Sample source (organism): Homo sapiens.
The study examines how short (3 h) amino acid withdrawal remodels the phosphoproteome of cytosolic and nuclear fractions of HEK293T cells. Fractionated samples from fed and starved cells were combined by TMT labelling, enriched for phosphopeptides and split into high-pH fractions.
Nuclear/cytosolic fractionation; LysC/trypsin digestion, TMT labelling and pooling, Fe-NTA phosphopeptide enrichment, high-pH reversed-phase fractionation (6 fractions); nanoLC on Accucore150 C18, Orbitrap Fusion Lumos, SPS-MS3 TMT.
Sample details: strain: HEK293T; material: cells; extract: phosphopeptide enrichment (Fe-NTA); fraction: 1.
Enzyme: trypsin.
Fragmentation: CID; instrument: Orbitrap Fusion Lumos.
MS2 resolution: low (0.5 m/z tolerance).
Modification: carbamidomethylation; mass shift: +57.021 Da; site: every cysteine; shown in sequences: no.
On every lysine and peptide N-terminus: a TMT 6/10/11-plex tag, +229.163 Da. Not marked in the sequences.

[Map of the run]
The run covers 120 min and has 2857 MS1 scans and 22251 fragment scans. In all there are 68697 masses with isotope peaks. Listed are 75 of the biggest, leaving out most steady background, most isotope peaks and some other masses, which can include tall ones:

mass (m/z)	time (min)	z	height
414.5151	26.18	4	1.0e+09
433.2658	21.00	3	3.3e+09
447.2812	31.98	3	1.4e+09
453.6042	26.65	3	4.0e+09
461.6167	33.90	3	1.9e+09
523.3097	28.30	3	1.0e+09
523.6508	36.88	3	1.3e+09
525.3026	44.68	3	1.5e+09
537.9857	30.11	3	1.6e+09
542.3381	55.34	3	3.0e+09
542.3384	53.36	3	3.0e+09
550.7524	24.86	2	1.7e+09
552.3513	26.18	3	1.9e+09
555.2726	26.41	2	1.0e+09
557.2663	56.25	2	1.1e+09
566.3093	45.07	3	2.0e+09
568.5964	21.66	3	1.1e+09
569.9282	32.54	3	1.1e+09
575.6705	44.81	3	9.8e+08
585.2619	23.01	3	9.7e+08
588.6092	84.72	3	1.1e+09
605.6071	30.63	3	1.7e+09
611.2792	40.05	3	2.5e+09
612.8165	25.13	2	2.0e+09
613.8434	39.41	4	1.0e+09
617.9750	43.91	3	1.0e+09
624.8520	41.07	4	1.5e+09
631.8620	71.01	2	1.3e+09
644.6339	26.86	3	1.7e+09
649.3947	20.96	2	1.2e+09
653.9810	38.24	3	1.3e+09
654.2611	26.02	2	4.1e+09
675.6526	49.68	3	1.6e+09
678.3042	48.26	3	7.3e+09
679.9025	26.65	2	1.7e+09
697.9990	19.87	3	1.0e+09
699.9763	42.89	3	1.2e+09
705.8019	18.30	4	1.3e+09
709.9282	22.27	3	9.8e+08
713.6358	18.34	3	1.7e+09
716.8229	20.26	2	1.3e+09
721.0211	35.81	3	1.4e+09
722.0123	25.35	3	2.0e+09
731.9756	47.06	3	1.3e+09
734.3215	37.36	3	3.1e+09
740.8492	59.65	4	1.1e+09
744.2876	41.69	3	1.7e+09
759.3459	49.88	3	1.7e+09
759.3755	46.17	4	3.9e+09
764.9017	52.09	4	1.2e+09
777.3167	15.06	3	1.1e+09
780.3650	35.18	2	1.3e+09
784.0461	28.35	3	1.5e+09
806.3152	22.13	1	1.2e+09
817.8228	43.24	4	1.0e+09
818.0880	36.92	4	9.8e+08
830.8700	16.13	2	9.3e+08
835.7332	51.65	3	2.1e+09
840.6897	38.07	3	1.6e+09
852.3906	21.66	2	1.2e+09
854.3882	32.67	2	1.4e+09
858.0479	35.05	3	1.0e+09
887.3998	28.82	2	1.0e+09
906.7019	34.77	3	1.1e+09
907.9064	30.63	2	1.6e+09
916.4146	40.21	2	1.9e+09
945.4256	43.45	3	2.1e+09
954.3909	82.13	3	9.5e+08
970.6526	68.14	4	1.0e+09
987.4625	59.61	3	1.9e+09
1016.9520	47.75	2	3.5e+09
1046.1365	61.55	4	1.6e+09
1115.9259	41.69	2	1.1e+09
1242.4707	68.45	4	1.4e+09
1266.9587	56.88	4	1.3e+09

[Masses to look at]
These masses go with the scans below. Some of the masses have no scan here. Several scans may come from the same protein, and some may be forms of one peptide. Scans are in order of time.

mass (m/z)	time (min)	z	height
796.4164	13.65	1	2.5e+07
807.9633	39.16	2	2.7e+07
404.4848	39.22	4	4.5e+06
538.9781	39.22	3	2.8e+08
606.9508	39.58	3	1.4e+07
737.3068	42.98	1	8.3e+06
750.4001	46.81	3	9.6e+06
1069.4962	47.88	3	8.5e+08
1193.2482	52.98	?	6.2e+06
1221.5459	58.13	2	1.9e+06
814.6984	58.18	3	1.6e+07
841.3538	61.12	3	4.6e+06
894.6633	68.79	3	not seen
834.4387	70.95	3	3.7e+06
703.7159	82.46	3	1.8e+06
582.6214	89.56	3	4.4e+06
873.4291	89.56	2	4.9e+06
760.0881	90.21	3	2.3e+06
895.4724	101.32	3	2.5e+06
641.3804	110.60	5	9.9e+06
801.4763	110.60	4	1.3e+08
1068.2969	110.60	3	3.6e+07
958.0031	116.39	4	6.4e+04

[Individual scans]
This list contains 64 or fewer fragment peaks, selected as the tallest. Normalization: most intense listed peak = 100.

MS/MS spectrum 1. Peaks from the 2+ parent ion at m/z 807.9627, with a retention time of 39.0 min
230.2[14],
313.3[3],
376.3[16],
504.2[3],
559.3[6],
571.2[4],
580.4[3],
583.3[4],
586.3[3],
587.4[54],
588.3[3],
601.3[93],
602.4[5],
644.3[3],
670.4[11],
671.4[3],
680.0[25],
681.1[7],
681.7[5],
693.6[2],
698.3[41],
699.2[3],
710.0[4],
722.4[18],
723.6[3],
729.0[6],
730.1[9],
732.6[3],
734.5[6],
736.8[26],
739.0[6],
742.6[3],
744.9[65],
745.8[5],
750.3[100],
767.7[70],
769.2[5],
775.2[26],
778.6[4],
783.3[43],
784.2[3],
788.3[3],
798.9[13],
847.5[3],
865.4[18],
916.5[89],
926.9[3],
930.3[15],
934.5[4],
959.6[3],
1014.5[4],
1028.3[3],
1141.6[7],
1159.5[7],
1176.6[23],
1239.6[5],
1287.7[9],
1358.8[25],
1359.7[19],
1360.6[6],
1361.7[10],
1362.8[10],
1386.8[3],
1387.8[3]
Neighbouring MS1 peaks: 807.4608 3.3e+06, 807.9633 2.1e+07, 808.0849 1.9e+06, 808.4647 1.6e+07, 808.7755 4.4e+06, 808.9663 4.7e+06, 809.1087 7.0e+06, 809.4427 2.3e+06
Ion assignments:
* 376.3 = y1+ +K
* 504.2 = y2+ +Q
* 601.3 = y3+ +P
* 865.4 = y5+ +PS(ph)
* 587.4 = b1+ +K
* 750.3 = b2+ +Y
* 1014.5 = b4+ +PS(ph)
* 1239.6 = b6+ +PQ
* 583.3 = y3-H2O+
* 670.4 = y4-H3PO4+
* 732.6 = b2-H2O+
* 916.5 = b4-H3PO4+
* 1141.6 = b6-H3PO4+
* 571.2 = b6-H3PO4++
* 559.3 = a1+
* 722.4 = a2+
* 798.9 = parent-H2O++
* 588.3 = b1+ iso1
* 602.4 = y3+ iso1
* 671.4 = y4-H3PO4+ iso1
Plausible peptides: {"KYPS(ph)PQK": "99%"}
Source protein: RNA-binding protein 27 (RBM27, Q9P2N5)

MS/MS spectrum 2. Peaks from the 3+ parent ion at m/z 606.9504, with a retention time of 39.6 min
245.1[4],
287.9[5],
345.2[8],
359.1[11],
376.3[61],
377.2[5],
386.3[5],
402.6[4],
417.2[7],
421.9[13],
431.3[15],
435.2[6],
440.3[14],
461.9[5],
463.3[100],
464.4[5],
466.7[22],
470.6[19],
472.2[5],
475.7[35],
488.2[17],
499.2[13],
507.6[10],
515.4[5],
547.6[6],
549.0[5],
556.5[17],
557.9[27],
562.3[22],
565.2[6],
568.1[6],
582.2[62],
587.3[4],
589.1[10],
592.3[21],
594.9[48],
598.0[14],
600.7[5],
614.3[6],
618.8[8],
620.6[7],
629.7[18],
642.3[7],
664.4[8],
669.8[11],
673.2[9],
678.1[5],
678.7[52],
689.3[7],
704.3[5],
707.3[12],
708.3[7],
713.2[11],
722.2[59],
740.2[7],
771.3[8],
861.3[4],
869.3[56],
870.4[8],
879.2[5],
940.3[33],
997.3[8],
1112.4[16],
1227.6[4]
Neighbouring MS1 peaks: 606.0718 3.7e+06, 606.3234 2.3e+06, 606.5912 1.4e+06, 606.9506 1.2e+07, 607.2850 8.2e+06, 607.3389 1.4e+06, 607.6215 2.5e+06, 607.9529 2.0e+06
Ion assignments:
* 376.3 = y1+ +K
* 463.3 = y2+ +S
* 592.3 = y3+ +E
* 707.3 = y4+ +D
* 879.2 = y6+ +GD
* 440.3 = y6++
* 475.7 = y7++ +A
* 740.2 = b4+
* 869.3 = b5+ +E
* 940.3 = b6+ +A
* 470.6 = b6++
* 997.3 = b7+ +G
* 499.2 = b7++
* 1112.4 = b8+ +D
* 614.3 = b9++ +D
* 678.7 = b10++ +E
* 359.1 = y1-NH3+
* 689.3 = y4-H2O+
* 861.3 = y6-H2O+
* 431.3 = y6-H2O++
* 466.7 = y7-H2O++
* 642.3 = b4-H3PO4+
* 771.3 = b5-H3PO4+
* 421.9 = b6-H3PO4++
* 507.6 = b8-H3PO4++
* 547.6 = b8-H2O++
* 565.2 = b9-H3PO4++
* 629.7 = b10-H3PO4++
* 669.8 = b10-H2O++
* 673.2 = b11-H3PO4++
* 713.2 = b11-H2O++
* 722.2 = b11++ or b4-H2O+
* 377.2 = y1+ iso1
* 464.4 = y2+ iso1
* 708.3 = y4+ iso1
* 870.4 = b5+ iso1
Plausible peptides: {"TES(ph)LEAGDDESK": "65%", "T(ph)ESLEAGDDESK": "30%"}
The site of the modification is ambiguous.
Source protein: Isoform 2 of Zinc finger CCCH domain-containing protein 13 (ZC3H13, Q5T200-2)

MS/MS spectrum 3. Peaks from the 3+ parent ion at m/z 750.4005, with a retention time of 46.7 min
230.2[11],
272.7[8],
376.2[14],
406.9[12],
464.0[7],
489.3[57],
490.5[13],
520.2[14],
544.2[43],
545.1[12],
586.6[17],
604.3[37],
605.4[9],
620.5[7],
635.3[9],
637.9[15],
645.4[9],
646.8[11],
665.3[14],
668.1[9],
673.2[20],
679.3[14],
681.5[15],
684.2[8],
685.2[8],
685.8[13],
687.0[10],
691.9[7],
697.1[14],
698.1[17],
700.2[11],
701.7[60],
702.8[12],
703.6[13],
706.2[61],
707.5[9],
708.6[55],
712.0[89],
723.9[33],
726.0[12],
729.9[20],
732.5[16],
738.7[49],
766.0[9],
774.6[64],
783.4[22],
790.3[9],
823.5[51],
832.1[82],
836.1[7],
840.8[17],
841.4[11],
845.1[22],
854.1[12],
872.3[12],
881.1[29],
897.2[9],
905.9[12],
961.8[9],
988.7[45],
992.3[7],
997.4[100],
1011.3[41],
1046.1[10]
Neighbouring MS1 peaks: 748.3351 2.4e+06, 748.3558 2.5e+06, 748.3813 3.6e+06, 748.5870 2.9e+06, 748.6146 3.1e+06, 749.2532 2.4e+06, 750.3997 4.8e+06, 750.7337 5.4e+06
Ion assignments:
* 376.2 = y1+ +K
* 489.3 = y2+ +I
* 604.3 = y3+ +D
* 790.3 = y5+ +AD
* 766.0 = b9++
* 823.5 = b10++ +D
* 881.1 = b11++ +D
* 406.9 = b3-H3PO4++
* 464.0 = b4-H3PO4++
* 637.9 = b7-H3PO4++
* 681.5 = b8-H3PO4++
* 774.6 = b10-H3PO4++
* 832.1 = b11-H3PO4++
* 490.5 = y2+ iso1
* 605.4 = y3+ iso1
Plausible peptides: {"RKS(ph)NFSNSADDIK": "75%", "RKSNFSNS(ph)ADDIK": "10%", "RKSNFS(ph)NSADDIK": "10%"}
The site of the modification is ambiguous.
Source protein: Chromobox protein homolog 5 (CBX5, P45973)

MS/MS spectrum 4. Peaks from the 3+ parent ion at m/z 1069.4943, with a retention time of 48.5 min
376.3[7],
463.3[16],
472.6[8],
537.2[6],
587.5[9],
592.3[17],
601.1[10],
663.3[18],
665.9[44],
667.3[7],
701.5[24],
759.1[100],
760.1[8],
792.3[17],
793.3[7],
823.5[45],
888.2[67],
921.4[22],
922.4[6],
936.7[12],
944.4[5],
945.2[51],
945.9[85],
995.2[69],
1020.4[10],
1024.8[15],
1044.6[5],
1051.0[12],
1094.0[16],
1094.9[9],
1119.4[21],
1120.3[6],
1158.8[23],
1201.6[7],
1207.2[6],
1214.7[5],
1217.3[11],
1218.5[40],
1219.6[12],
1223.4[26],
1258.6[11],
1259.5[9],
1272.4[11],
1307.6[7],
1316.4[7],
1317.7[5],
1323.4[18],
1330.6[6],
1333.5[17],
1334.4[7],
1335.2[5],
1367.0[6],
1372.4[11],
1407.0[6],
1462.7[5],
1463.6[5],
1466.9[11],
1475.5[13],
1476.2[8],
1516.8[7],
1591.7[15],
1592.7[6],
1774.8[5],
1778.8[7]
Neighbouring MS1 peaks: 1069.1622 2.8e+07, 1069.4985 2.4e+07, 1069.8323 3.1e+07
Ion assignments:
* 376.3 = y1+ +K
* 463.3 = y2+ +S
* 592.3 = y3+ +E
* 663.3 = y4+ +A
* 792.3 = y5+ +E
* 921.4 = y6+ +E
* 1316.4 = y9+ +VS(ph)E
* 587.5 = b1+ +K
* 944.4 = b4+ +VEE
* 537.2 = b5++ +E
* 1201.6 = b6+ +Q
* 1330.6 = b7+ +E
* 665.9 = b7++
* 701.5 = b8++ +A
* 1516.8 = b9+ +D
* 759.1 = b9++
* 823.5 = b10++ +E
* 1774.8 = b11+ +E
* 888.2 = b11++
* 945.9 = b12++ +D
* 995.2 = b13++ +V
* 1272.4 = b17++
* 1307.6 = b18++ +A
* 1372.4 = b19++ +E
* 1119.4 = y8-H3PO4+
* 1218.5 = y9-H3PO4+
* 1333.5 = y10-H3PO4+
* 667.3 = y10-H3PO4++
* 1462.7 = y11-H3PO4+
* 1591.7 = y12-H3PO4+
* 1094.0 = b15-H3PO4++
* 1158.8 = b16-H3PO4++
* 1223.4 = b17-H3PO4++
* 1258.6 = b18-H3PO4++
* 1323.4 = b19-H3PO4++
* 1367.0 = b20-H3PO4++
* 793.3 = y5+ iso1
* 922.4 = y6+ iso1
* 1120.3 = y8-H3PO4+ iso1
* 1219.6 = y9-H3PO4+ iso1
* 1334.4 = y10-H3PO4+ iso1
* 1463.6 = y11-H3PO4+ iso1
* 1592.7 = y12-H3PO4+ iso1
Plausible peptides: {"KVEEEQEADEEDVS(ph)EEEAESK with an M+1 precursor": "90%"}
Source protein: Thioredoxin-related transmembrane protein 1 (TMX1, Q9H3N1)

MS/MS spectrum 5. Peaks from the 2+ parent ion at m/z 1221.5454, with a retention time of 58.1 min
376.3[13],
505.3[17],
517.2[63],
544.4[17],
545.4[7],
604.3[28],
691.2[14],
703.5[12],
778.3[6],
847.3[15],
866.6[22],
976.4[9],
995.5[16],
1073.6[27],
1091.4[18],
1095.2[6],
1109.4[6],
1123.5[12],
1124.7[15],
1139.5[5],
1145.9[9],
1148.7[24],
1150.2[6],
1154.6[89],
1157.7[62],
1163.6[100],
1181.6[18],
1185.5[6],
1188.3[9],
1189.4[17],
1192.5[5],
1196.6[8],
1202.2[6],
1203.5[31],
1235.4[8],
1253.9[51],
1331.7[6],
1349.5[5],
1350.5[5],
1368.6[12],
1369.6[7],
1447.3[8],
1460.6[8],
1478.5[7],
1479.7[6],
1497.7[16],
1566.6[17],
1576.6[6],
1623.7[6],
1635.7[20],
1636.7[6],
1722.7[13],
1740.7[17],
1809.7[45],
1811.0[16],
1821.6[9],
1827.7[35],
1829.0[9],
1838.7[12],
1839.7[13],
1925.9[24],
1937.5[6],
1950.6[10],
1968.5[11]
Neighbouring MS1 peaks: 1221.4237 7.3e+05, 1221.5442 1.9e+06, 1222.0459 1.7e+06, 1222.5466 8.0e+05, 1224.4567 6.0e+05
Ion assignments:
* 376.3 = y1+ +K
* 505.3 = y2+ +E
* 703.5 = y4+ +VV
* 866.6 = y5+ +Y
* 995.5 = y6+ +E
* 1124.7 = y7+ +E
* 1253.9 = y8+ +E
* 1368.6 = y9+ +D
* 1497.7 = y10+ +E
* 1925.9 = y14+
* 517.2 = b3+ +TAD
* 691.2 = b5+ +SS
* 778.3 = b6+ +S
* 1189.4 = b9+ +S(ph)ED
* 1447.3 = b11+ +EE
* 1576.6 = b12+ +E
* 1350.5 = y9-H2O+
* 1566.6 = y11-H3PO4+
* 1827.7 = y14-H3PO4+
* 847.3 = b7-H3PO4+
* 976.4 = b8-H3PO4+
* 1091.4 = b9-H3PO4+
* 1349.5 = b11-H3PO4+
* 1478.5 = b12-H3PO4+
* 604.3 = b4+ or y3+
* 1740.7 = b14-H3PO4+ or y13-H3PO4+
* 1821.6 = y13-NH3+ or b14-NH3+
* 1838.7 = b14+ or y13+
* 1369.6 = y9+ iso1
Plausible peptides: {"TADSSSS(ph)EDEEEYVVEK": "85%", "TADS(ph)SSSEDEEEYVVEK": "10%"}
The site of the modification is ambiguous.
Source protein: Chromobox protein homolog 5 (CBX5, P45973)

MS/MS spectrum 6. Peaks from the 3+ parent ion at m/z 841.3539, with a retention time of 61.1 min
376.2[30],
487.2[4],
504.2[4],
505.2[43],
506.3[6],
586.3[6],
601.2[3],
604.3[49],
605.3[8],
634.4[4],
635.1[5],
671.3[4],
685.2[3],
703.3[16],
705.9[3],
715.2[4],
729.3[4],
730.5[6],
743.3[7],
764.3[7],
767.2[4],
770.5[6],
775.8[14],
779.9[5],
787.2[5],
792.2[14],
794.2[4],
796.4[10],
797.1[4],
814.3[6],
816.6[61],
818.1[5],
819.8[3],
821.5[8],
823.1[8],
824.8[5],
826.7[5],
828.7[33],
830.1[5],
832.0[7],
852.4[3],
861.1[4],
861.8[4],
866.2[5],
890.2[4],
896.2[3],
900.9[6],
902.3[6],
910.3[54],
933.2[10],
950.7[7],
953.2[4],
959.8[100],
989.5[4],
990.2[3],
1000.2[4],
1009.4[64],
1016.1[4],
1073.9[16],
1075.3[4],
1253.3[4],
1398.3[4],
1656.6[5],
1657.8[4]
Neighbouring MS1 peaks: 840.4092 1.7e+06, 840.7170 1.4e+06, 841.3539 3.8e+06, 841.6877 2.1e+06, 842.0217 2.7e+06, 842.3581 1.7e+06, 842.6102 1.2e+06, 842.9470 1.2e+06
Ion assignments:
* 376.2 = y1+ +K
* 505.2 = y2+ +E
* 604.3 = y3+ +V
* 703.3 = y4+ +V
* 635.1 = b9++
* 1398.3 = b10+ +E
* 764.3 = b11++ +E
* 1656.6 = b12+ +E
* 828.7 = b12++
* 910.3 = b13++ +Y
* 959.8 = b14++ +V
* 1009.4 = b15++ +V
* 1073.9 = b16++ +E
* 487.2 = y2-H2O+
* 715.2 = b11-H3PO4++
* 779.9 = b12-H3PO4++
* 861.1 = b13-H3PO4++
* 506.3 = y2+ iso1
* 605.3 = y3+ iso1
Plausible peptides: {"TADS(ph)SS(ph)SEDEEEYVVEK": "30%", "TADS(ph)SSS(ph)EDEEEYVVEK": "25%", "TADS(ph)S(ph)SSEDEEEYVVEK": "20%", "T(ph)ADSSS(ph)SEDEEEYVVEK": "5%"}
The site of the modification is ambiguous.
Source protein: Chromobox protein homolog 5 (CBX5, P45973)

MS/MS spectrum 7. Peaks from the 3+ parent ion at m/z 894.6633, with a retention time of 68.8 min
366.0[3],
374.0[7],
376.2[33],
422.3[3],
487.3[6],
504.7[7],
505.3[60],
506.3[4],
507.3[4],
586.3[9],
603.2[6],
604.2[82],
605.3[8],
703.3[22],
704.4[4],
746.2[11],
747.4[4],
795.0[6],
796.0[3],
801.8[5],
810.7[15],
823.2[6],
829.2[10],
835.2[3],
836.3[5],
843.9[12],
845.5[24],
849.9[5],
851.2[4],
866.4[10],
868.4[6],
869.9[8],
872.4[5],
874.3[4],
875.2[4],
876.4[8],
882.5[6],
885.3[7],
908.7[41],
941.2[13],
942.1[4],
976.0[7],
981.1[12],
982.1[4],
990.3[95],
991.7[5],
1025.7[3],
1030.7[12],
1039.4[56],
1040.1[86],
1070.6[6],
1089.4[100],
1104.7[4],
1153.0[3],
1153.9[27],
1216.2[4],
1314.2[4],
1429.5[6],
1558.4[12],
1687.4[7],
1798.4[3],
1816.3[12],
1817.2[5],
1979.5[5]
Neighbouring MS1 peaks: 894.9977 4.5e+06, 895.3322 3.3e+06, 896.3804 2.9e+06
Compared with scan 5, this peptide measures about 239.89 Da heavier. Recurring here: that scan's y1+, y2+, y4+ and y5+. Shifted by that mass: that scan's b9+ to 1429.5, b11+ to 1687.4, b12+ to 1816.3.
Ion assignments:
* 376.2 = y1+ +K
* 505.3 = y2+ +E
* 604.2 = y3+ +V
* 703.3 = y4+ +V
* 866.4 = y5+ +Y
* 851.2 = b5+
* 1314.2 = b8+ +S(ph)S(ph)E
* 1429.5 = b9+ +D
* 1558.4 = b10+ +E
* 1687.4 = b11+ +E
* 843.9 = b11++
* 1816.3 = b12+ +E
* 908.7 = b12++
* 1979.5 = b13+ +Y
* 990.3 = b13++
* 1040.1 = b14++ +V
* 1089.4 = b15++ +V
* 1153.9 = b16++ +E
* 487.3 = y2-H2O+
* 1216.2 = b8-H3PO4+
* 835.2 = b11-H2O++
* 1798.4 = b12-H2O+
* 941.2 = b13-H3PO4++
* 981.1 = b13-H2O++
* 1030.7 = b14-H2O++
* 1104.7 = b16-H3PO4++
* 374.0 = a2+
* 823.2 = a5+
* 586.3 = y3-H2O+ or b4-H3PO4+
* 506.3 = y2+ iso1
* 605.3 = y3+ iso1
* 704.4 = y4+ iso1
* 1817.2 = b12+ iso1
Plausible peptides: {"TADS(ph)S(ph)S(ph)S(ph)EDEEEYVVEK": "65%", "T(ph)ADSS(ph)S(ph)S(ph)EDEEEYVVEK": "15%", "T(ph)ADS(ph)SS(ph)S(ph)EDEEEYVVEK": "5%", "T(ph)ADS(ph)S(ph)SS(ph)EDEEEYVVEK": "5%"}
The site of the modification is ambiguous.
Source protein: Chromobox protein homolog 5 (CBX5, P45973)

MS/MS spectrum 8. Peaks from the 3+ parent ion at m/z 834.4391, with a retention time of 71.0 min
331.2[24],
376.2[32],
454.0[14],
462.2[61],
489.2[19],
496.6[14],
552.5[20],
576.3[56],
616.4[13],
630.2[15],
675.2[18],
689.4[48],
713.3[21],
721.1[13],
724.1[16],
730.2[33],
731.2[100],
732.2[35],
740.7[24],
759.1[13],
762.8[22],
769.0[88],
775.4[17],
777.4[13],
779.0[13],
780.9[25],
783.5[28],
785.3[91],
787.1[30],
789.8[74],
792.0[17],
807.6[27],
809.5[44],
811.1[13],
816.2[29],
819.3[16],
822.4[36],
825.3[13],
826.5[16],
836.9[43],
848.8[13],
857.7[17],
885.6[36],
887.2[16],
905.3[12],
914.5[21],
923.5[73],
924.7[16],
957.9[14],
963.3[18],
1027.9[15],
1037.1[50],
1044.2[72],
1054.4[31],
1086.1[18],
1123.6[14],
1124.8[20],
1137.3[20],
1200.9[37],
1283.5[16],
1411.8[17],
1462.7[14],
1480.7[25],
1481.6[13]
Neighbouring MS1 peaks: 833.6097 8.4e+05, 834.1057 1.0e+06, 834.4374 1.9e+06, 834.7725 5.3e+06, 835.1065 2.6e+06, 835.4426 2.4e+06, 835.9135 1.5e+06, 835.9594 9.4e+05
Ion assignments:
* 376.2 = y1+ +K
* 489.2 = y2+ +L
* 576.3 = y3+ +S
* 689.4 = y4+ +L
* 826.5 = y5+ +H
* 923.5 = y6+ +P
* 462.2 = y6++
* 885.6 = y13++
* 1086.1 = y17++
* 331.2 = b1+ +T
* 630.2 = b4+ +PTT
* 731.2 = b5+ +T
* 1054.4 = b8+ +PPE
* 1283.5 = b10+ +TQ
* 789.8 = b12++ +QS(ph)
* 963.3 = b15++ +PHL
* 809.5 = y5-NH3+
* 713.3 = b5-H2O+
* 1480.7 = b12-H3PO4+
* 780.9 = b12-H2O++
* 914.5 = b15-H3PO4++
* 957.9 = b16-H3PO4++
* 732.2 = b5+ iso1
* 924.7 = y6+ iso1
* 1481.6 = b12-H3PO4+ iso1
Plausible peptides: {"TPTTTPPETQQS(ph)PHLSLK": "95%"}
Source protein: Shugoshin 1 (SGO1, Q5FBB7)

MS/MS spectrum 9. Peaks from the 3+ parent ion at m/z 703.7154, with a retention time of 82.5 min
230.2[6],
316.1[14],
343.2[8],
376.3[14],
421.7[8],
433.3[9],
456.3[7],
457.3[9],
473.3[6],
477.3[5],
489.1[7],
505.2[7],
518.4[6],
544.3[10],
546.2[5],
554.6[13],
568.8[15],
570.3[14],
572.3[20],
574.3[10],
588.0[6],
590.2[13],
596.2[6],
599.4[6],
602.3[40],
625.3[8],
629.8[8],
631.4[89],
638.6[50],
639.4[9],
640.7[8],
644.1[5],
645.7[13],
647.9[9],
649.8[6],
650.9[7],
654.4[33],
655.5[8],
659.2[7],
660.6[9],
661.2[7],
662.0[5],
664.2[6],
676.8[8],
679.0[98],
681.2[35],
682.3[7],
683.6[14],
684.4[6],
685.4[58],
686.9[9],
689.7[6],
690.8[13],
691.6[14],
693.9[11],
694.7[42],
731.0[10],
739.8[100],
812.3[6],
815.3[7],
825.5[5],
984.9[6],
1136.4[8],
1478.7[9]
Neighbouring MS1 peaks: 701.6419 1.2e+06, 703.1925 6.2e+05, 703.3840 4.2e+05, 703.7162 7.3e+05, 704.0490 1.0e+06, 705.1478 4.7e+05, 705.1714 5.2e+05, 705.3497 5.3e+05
Ion assignments:
* 376.3 = y1+ +K
* 433.3 = y2+ +G
* 631.4 = y4+ +PT
* 316.1 = y4++
* 544.3 = y9++
* 1136.4 = b8+
* 568.8 = b8++
* 647.9 = b10++ +SA
* 1478.7 = b12+ +LA
* 739.8 = b12++
* 685.4 = y5-NH3+
* 690.8 = b12-H3PO4++
* 731.0 = b12-H2O++
Plausible peptides: {"TVQSNS(ph)PISALAPTGK": "85%"}
Source protein: Vesicle-associated membrane protein-associated protein B/C (VAPB, O95292)

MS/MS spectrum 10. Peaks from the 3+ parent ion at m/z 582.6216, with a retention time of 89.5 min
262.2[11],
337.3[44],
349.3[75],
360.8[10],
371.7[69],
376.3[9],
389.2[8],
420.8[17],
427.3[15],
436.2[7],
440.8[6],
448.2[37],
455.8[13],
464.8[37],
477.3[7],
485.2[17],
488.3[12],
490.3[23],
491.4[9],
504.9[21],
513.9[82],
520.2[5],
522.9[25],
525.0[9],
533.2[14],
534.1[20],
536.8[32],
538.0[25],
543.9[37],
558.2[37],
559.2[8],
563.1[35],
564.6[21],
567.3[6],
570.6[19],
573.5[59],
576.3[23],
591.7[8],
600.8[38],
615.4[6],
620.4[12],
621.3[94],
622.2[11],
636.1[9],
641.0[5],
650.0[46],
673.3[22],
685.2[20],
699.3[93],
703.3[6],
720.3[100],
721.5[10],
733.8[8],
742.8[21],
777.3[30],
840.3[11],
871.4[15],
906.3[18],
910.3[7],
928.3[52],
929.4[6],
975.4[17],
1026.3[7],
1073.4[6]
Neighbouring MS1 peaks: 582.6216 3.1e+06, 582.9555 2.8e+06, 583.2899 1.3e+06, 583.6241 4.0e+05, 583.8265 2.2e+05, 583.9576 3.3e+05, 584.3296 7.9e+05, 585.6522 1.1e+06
Ion assignments:
* 262.2 = y2+ +SR
* 349.3 = y3+ +S
* 448.2 = y4+ +V
* 576.3 = y5+ +Q
* 673.3 = y6+ +P
* 337.3 = y6++
* 840.3 = y7+ +S(ph)
* 420.8 = y7++
* 485.2 = y8++ +E
* 1026.3 = y9+ +G
* 513.9 = y9++
* 563.1 = y10++ +V
* 490.3 = b2+ +IF
* 621.3 = b3+ +M
* 720.3 = b4+ +V
* 389.2 = b5++ +G
* 906.3 = b6+ +E
* 1073.4 = b7+ +S(ph)
* 650.0 = b9++ +PQ
* 699.3 = b10++ +V
* 742.8 = b11++ +S
* 371.7 = y7-H3PO4++
* 871.4 = y8-H3PO4+
* 436.2 = y8-H3PO4++
* 464.8 = y9-H3PO4++
* 975.4 = b7-H3PO4+
* 488.3 = b7-H3PO4++
* 536.8 = b8-H3PO4++
* 600.8 = b9-H3PO4++
* 733.8 = b11-H2O++
* 777.3 = b5+ or b12-H2O++
* 491.4 = b2+ iso1
* 622.2 = b3+ iso1
Plausible peptides: {"IFMVGES(ph)PQVSSR": "99%"}
Source protein: DNA helicase B (HELB, Q8NG08)

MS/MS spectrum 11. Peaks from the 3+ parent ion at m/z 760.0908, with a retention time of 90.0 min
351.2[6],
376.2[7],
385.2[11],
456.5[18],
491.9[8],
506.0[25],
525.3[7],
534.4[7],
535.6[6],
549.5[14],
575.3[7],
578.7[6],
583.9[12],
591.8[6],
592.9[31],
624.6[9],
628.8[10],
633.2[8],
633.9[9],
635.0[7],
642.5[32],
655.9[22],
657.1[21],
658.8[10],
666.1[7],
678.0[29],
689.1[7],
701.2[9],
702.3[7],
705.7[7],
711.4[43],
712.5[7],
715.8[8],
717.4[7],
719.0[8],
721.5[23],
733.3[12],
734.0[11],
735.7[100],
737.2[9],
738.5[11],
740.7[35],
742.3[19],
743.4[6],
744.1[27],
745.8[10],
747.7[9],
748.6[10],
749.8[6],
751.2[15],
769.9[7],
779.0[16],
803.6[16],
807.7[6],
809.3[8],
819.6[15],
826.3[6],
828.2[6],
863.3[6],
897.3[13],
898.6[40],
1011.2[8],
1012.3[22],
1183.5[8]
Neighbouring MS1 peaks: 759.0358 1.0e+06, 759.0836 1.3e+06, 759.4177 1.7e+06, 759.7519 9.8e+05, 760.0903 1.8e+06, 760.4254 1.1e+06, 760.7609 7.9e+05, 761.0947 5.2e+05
Ion assignments:
* 385.2 = y3+ +PLR
* 809.3 = y7+
* 351.2 = b2++ +NK
* 456.5 = b4++ +PL
* 506.0 = b5++ +V
* 549.5 = b6++ +S
* 592.9 = b7++ +S
* 642.5 = b8++ +V
* 678.0 = b9++ +A
* 735.7 = b10++ +D
* 779.0 = b11++ +S
* 534.4 = y4-H2O+
* 525.3 = y5-H3PO4+
* 711.4 = y7-H3PO4+
* 826.3 = y8-H3PO4+
* 819.6 = b12-H2O++
* 898.6 = b14-H3PO4++
* 740.7 = y14++ or y15-H3PO4++
* 712.5 = y7-H3PO4+ iso1
Plausible peptides: {"NKPLVSSVADSVAS(ph)PLR": "95%"}
Source protein: Teashirt homolog 1 (TSHZ1, Q6ZSZ6)

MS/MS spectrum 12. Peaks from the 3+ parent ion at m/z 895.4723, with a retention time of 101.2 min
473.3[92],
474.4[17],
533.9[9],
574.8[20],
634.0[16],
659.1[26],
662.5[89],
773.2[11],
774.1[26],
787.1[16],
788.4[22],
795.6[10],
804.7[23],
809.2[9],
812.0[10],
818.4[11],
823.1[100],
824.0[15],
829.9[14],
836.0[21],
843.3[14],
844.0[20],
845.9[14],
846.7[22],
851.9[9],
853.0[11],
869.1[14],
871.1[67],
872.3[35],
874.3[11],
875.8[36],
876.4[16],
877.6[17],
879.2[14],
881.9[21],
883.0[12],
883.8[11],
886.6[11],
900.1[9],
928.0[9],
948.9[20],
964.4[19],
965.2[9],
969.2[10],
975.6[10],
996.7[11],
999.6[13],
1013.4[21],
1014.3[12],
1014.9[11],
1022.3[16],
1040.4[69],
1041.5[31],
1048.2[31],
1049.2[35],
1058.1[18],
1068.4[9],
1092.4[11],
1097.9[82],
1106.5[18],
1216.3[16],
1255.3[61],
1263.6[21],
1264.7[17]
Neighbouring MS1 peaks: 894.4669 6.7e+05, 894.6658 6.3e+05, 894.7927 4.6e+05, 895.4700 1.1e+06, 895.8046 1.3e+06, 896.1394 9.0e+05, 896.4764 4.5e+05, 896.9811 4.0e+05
Ion assignments:
* 473.3 = y2+ +PK
* 788.4 = y5+ +ESV
* 662.5 = y10++
* 823.1 = y13++ +PGS(ph)
* 969.2 = b7+
* 1040.4 = b8+ +A
* 836.0 = b14++
* 948.9 = b16++ +LL
* 1013.4 = b17++ +E
* 853.0 = y15-H3PO4++
* 787.1 = b14-H3PO4++
* 900.1 = b16-H3PO4++
* 964.4 = b17-H3PO4++
* 1106.5 = b19++ or b20-H3PO4++
* 474.4 = y2+ iso1
* 1041.5 = b8+ iso1
Plausible peptides: {"IDHLSSSAPGS(ph)PPDLLESVPK": "85%"}
Source protein: Roquin-1 (RC3H1, Q5TC82)

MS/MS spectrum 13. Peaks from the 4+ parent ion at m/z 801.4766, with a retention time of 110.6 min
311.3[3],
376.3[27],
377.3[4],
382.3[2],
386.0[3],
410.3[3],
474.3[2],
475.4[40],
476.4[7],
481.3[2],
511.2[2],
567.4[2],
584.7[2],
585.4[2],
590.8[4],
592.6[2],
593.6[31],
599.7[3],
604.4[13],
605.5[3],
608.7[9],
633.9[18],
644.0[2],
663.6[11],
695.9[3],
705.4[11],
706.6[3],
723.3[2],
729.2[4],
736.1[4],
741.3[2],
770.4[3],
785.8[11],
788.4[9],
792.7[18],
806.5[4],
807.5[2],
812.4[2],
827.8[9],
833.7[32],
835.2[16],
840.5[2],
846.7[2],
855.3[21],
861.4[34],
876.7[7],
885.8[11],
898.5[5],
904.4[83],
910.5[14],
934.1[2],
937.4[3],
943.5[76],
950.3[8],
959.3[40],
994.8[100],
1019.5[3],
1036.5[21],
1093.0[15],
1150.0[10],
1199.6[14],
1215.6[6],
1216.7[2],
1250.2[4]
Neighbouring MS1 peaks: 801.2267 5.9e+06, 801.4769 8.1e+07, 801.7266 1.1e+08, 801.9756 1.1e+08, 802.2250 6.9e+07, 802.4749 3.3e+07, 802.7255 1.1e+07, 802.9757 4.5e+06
Ion assignments:
* 376.3 = y1+ +K
* 475.4 = y2+ +V
* 604.4 = y3+ +E
* 705.4 = y4+ +T
* 806.5 = y5+ +T
* 1019.5 = y7+ +NV
* 1215.6 = y9+ +PV
* 608.7 = y9++
* 644.0 = y10++ +A
* 792.7 = y18+++
* 593.6 = b7++
* 736.1 = b10++ +PGM
* 785.8 = b11++ +V
* 835.2 = b12++ +V
* 885.8 = b13++ +T
* 959.3 = b14++ +F
* 994.8 = b15++ +A
* 1093.0 = b17++ +PV
* 1150.0 = b18++ +N
* 1199.6 = b19++ +V
* 788.4 = y5-H2O+
* 377.3 = y1+ iso1
* 476.4 = y2+ iso1
* 605.5 = y3+ iso1
* 706.6 = y4+ iso1
* 807.5 = y5+ iso1
* 1216.7 = y9+ iso1
Plausible peptides: {"VETGVLKPGMVVTFAPVNVTTEVK": "99%"}
Source protein: Elongation factor 1-alpha 1 (EEF1A1, P68104) (or a close relative)

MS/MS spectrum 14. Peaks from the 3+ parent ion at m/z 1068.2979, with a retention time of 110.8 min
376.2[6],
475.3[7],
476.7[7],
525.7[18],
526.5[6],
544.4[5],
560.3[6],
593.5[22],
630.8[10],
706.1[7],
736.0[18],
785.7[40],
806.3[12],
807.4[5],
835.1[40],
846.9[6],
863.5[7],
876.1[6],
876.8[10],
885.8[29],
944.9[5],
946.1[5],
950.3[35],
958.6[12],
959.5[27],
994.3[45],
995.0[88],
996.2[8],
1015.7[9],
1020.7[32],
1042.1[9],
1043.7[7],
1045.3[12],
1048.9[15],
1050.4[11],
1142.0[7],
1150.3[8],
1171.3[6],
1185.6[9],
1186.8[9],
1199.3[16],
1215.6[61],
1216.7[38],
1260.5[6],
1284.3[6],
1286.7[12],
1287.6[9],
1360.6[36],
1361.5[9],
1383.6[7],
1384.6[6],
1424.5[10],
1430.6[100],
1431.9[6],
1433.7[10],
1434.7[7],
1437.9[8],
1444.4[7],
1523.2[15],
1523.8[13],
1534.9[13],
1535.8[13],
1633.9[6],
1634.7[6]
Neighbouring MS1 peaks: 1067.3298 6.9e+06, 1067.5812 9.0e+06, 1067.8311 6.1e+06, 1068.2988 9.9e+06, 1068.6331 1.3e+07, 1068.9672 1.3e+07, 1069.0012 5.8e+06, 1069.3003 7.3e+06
The same neutral mass as scan 13, in a different charge state and at about the same time. The peaks in common include scan 13's b13++, b14++, b15++, b19++, y1+, y2+, y5+ and y9+.
Ion assignments:
* 376.2 = y1+ +K
* 475.3 = y2+ +V
* 806.3 = y5+ +TTE
* 1215.6 = y9+
* 1286.7 = y10+ +A
* 1433.7 = y11+ +F
* 1534.9 = y12+ +T
* 1633.9 = y13+ +V
* 1437.9 = y23++
* 1185.6 = b7+
* 593.5 = b7++
* 736.0 = b10++ +PGM
* 785.7 = b11++ +V
* 835.1 = b12++ +V
* 885.8 = b13++ +T
* 959.5 = b14++ +F
* 995.0 = b15++ +A
* 1199.3 = b19++
* 807.4 = y5+ iso1
* 1186.8 = b7+ iso1
* 1216.7 = y9+ iso1
* 1287.6 = y10+ iso1
* 1434.7 = y11+ iso1
* 1535.8 = y12+ iso1
* 1634.7 = y13+ iso1
Plausible peptides: {"VETGVLKPGMVVTFAPVNVTTEVK": "99%"}
Source protein: Elongation factor 1-alpha 1 (EEF1A1, P68104) (or a close relative)

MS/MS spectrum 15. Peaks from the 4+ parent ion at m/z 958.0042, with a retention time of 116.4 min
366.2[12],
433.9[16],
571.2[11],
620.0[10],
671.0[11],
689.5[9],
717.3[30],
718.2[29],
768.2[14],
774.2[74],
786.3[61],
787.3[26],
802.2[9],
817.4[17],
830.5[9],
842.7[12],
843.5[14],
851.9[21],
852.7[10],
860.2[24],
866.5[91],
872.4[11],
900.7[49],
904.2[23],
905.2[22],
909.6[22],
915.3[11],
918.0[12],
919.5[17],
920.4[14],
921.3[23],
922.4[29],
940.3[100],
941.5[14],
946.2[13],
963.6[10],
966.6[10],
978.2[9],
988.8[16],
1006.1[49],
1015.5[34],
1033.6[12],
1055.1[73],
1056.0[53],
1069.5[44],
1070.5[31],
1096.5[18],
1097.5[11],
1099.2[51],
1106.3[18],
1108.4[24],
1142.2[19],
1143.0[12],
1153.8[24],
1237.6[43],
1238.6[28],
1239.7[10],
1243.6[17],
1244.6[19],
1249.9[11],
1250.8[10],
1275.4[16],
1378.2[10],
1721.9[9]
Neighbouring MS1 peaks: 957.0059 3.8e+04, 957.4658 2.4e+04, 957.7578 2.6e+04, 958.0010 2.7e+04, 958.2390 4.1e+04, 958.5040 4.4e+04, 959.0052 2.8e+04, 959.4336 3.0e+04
Ion assignments:
* 866.5 = y5+
* 433.9 = y5++
* 1055.1 = y17++
* 1142.2 = y19++ +SS
* 571.2 = b3+ +ILD
* 940.3 = b7+
* 1069.5 = b8+ +E
* 1237.6 = b10+ +PA
* 717.3 = b12++ +PV
* 1243.6 = b23++
* 922.4 = b7-H2O+
* 900.7 = b16-H2O++
* 909.6 = b16++ or y14++
* 1070.5 = b8+ iso1
* 1238.6 = b10+ iso1
Plausible peptides: {"ILDPNTGEPAPVLSSPPPADVSTFLAFPS(ph)PEK": "45%", "ILDPNTGEPAPVLSS(ph)PPPADVSTFLAFPSPEK": "30%", "ILDPNTGEPAPVLSSPPPADVS(ph)TFLAFPSPEK": "5%"}
The site of the modification is ambiguous.
Source protein: Ran GTPase-activating protein 1 (RANGAP1, P46060)

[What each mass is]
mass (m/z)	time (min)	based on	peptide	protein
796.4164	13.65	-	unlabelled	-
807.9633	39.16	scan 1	KYPS(ph)PQK	RBM27
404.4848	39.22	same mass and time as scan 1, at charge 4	KYPS(ph)PQK	RBM27
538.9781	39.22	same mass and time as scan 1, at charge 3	KYPS(ph)PQK	RBM27
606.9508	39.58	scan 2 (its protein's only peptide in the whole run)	TES(ph)LEAGDDESK (site uncertain)	ZC3H13 (rests on one peptide)
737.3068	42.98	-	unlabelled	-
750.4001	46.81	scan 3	RKS(ph)NFSNSADDIK (site uncertain)	CBX5
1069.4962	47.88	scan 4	KVEEEQEADEEDVS(ph)EEEAESK with an M+1 precursor	TMX1
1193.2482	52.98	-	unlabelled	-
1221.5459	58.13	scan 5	TADSSSS(ph)EDEEEYVVEK (site uncertain)	CBX5
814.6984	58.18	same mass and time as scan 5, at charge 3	TADSSSS(ph)EDEEEYVVEK (site uncertain)	CBX5
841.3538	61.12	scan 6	TADS(ph)SS(ph)SEDEEEYVVEK (site uncertain)	CBX5
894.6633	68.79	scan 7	TADS(ph)S(ph)S(ph)S(ph)EDEEEYVVEK (site uncertain)	CBX5
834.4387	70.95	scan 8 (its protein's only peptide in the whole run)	TPTTTPPETQQS(ph)PHLSLK	SGO1 (rests on one peptide)
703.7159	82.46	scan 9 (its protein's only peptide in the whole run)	TVQSNS(ph)PISALAPTGK	VAPB (rests on one peptide)
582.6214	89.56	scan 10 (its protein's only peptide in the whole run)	IFMVGES(ph)PQVSSR	HELB (rests on one peptide)
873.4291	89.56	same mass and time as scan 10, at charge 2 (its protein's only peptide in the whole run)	IFMVGES(ph)PQVSSR	HELB (rests on one peptide)
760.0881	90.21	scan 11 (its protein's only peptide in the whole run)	NKPLVSSVADSVAS(ph)PLR	TSHZ1 (rests on one peptide)
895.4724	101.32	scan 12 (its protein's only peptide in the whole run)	IDHLSSSAPGS(ph)PPDLLESVPK	RC3H1 (rests on one peptide)
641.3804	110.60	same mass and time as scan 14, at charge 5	VETGVLKPGMVVTFAPVNVTTEVK	EEF1A1 (or a close relative)
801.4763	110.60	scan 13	VETGVLKPGMVVTFAPVNVTTEVK	EEF1A1 (or a close relative)
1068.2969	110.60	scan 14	VETGVLKPGMVVTFAPVNVTTEVK	EEF1A1 (or a close relative)
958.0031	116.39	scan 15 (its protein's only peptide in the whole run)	ILDPNTGEPAPVLSSPPPADVSTFLAFPS(ph)PEK (site uncertain)	RANGAP1 (rests on one peptide)

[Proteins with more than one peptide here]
- Scans 3, 5, 6 and 7: 2 peptides of Chromobox protein homolog 5 (CBX5, P45973). These scans cover residues 8-24 and 90-102 of its 191 residues.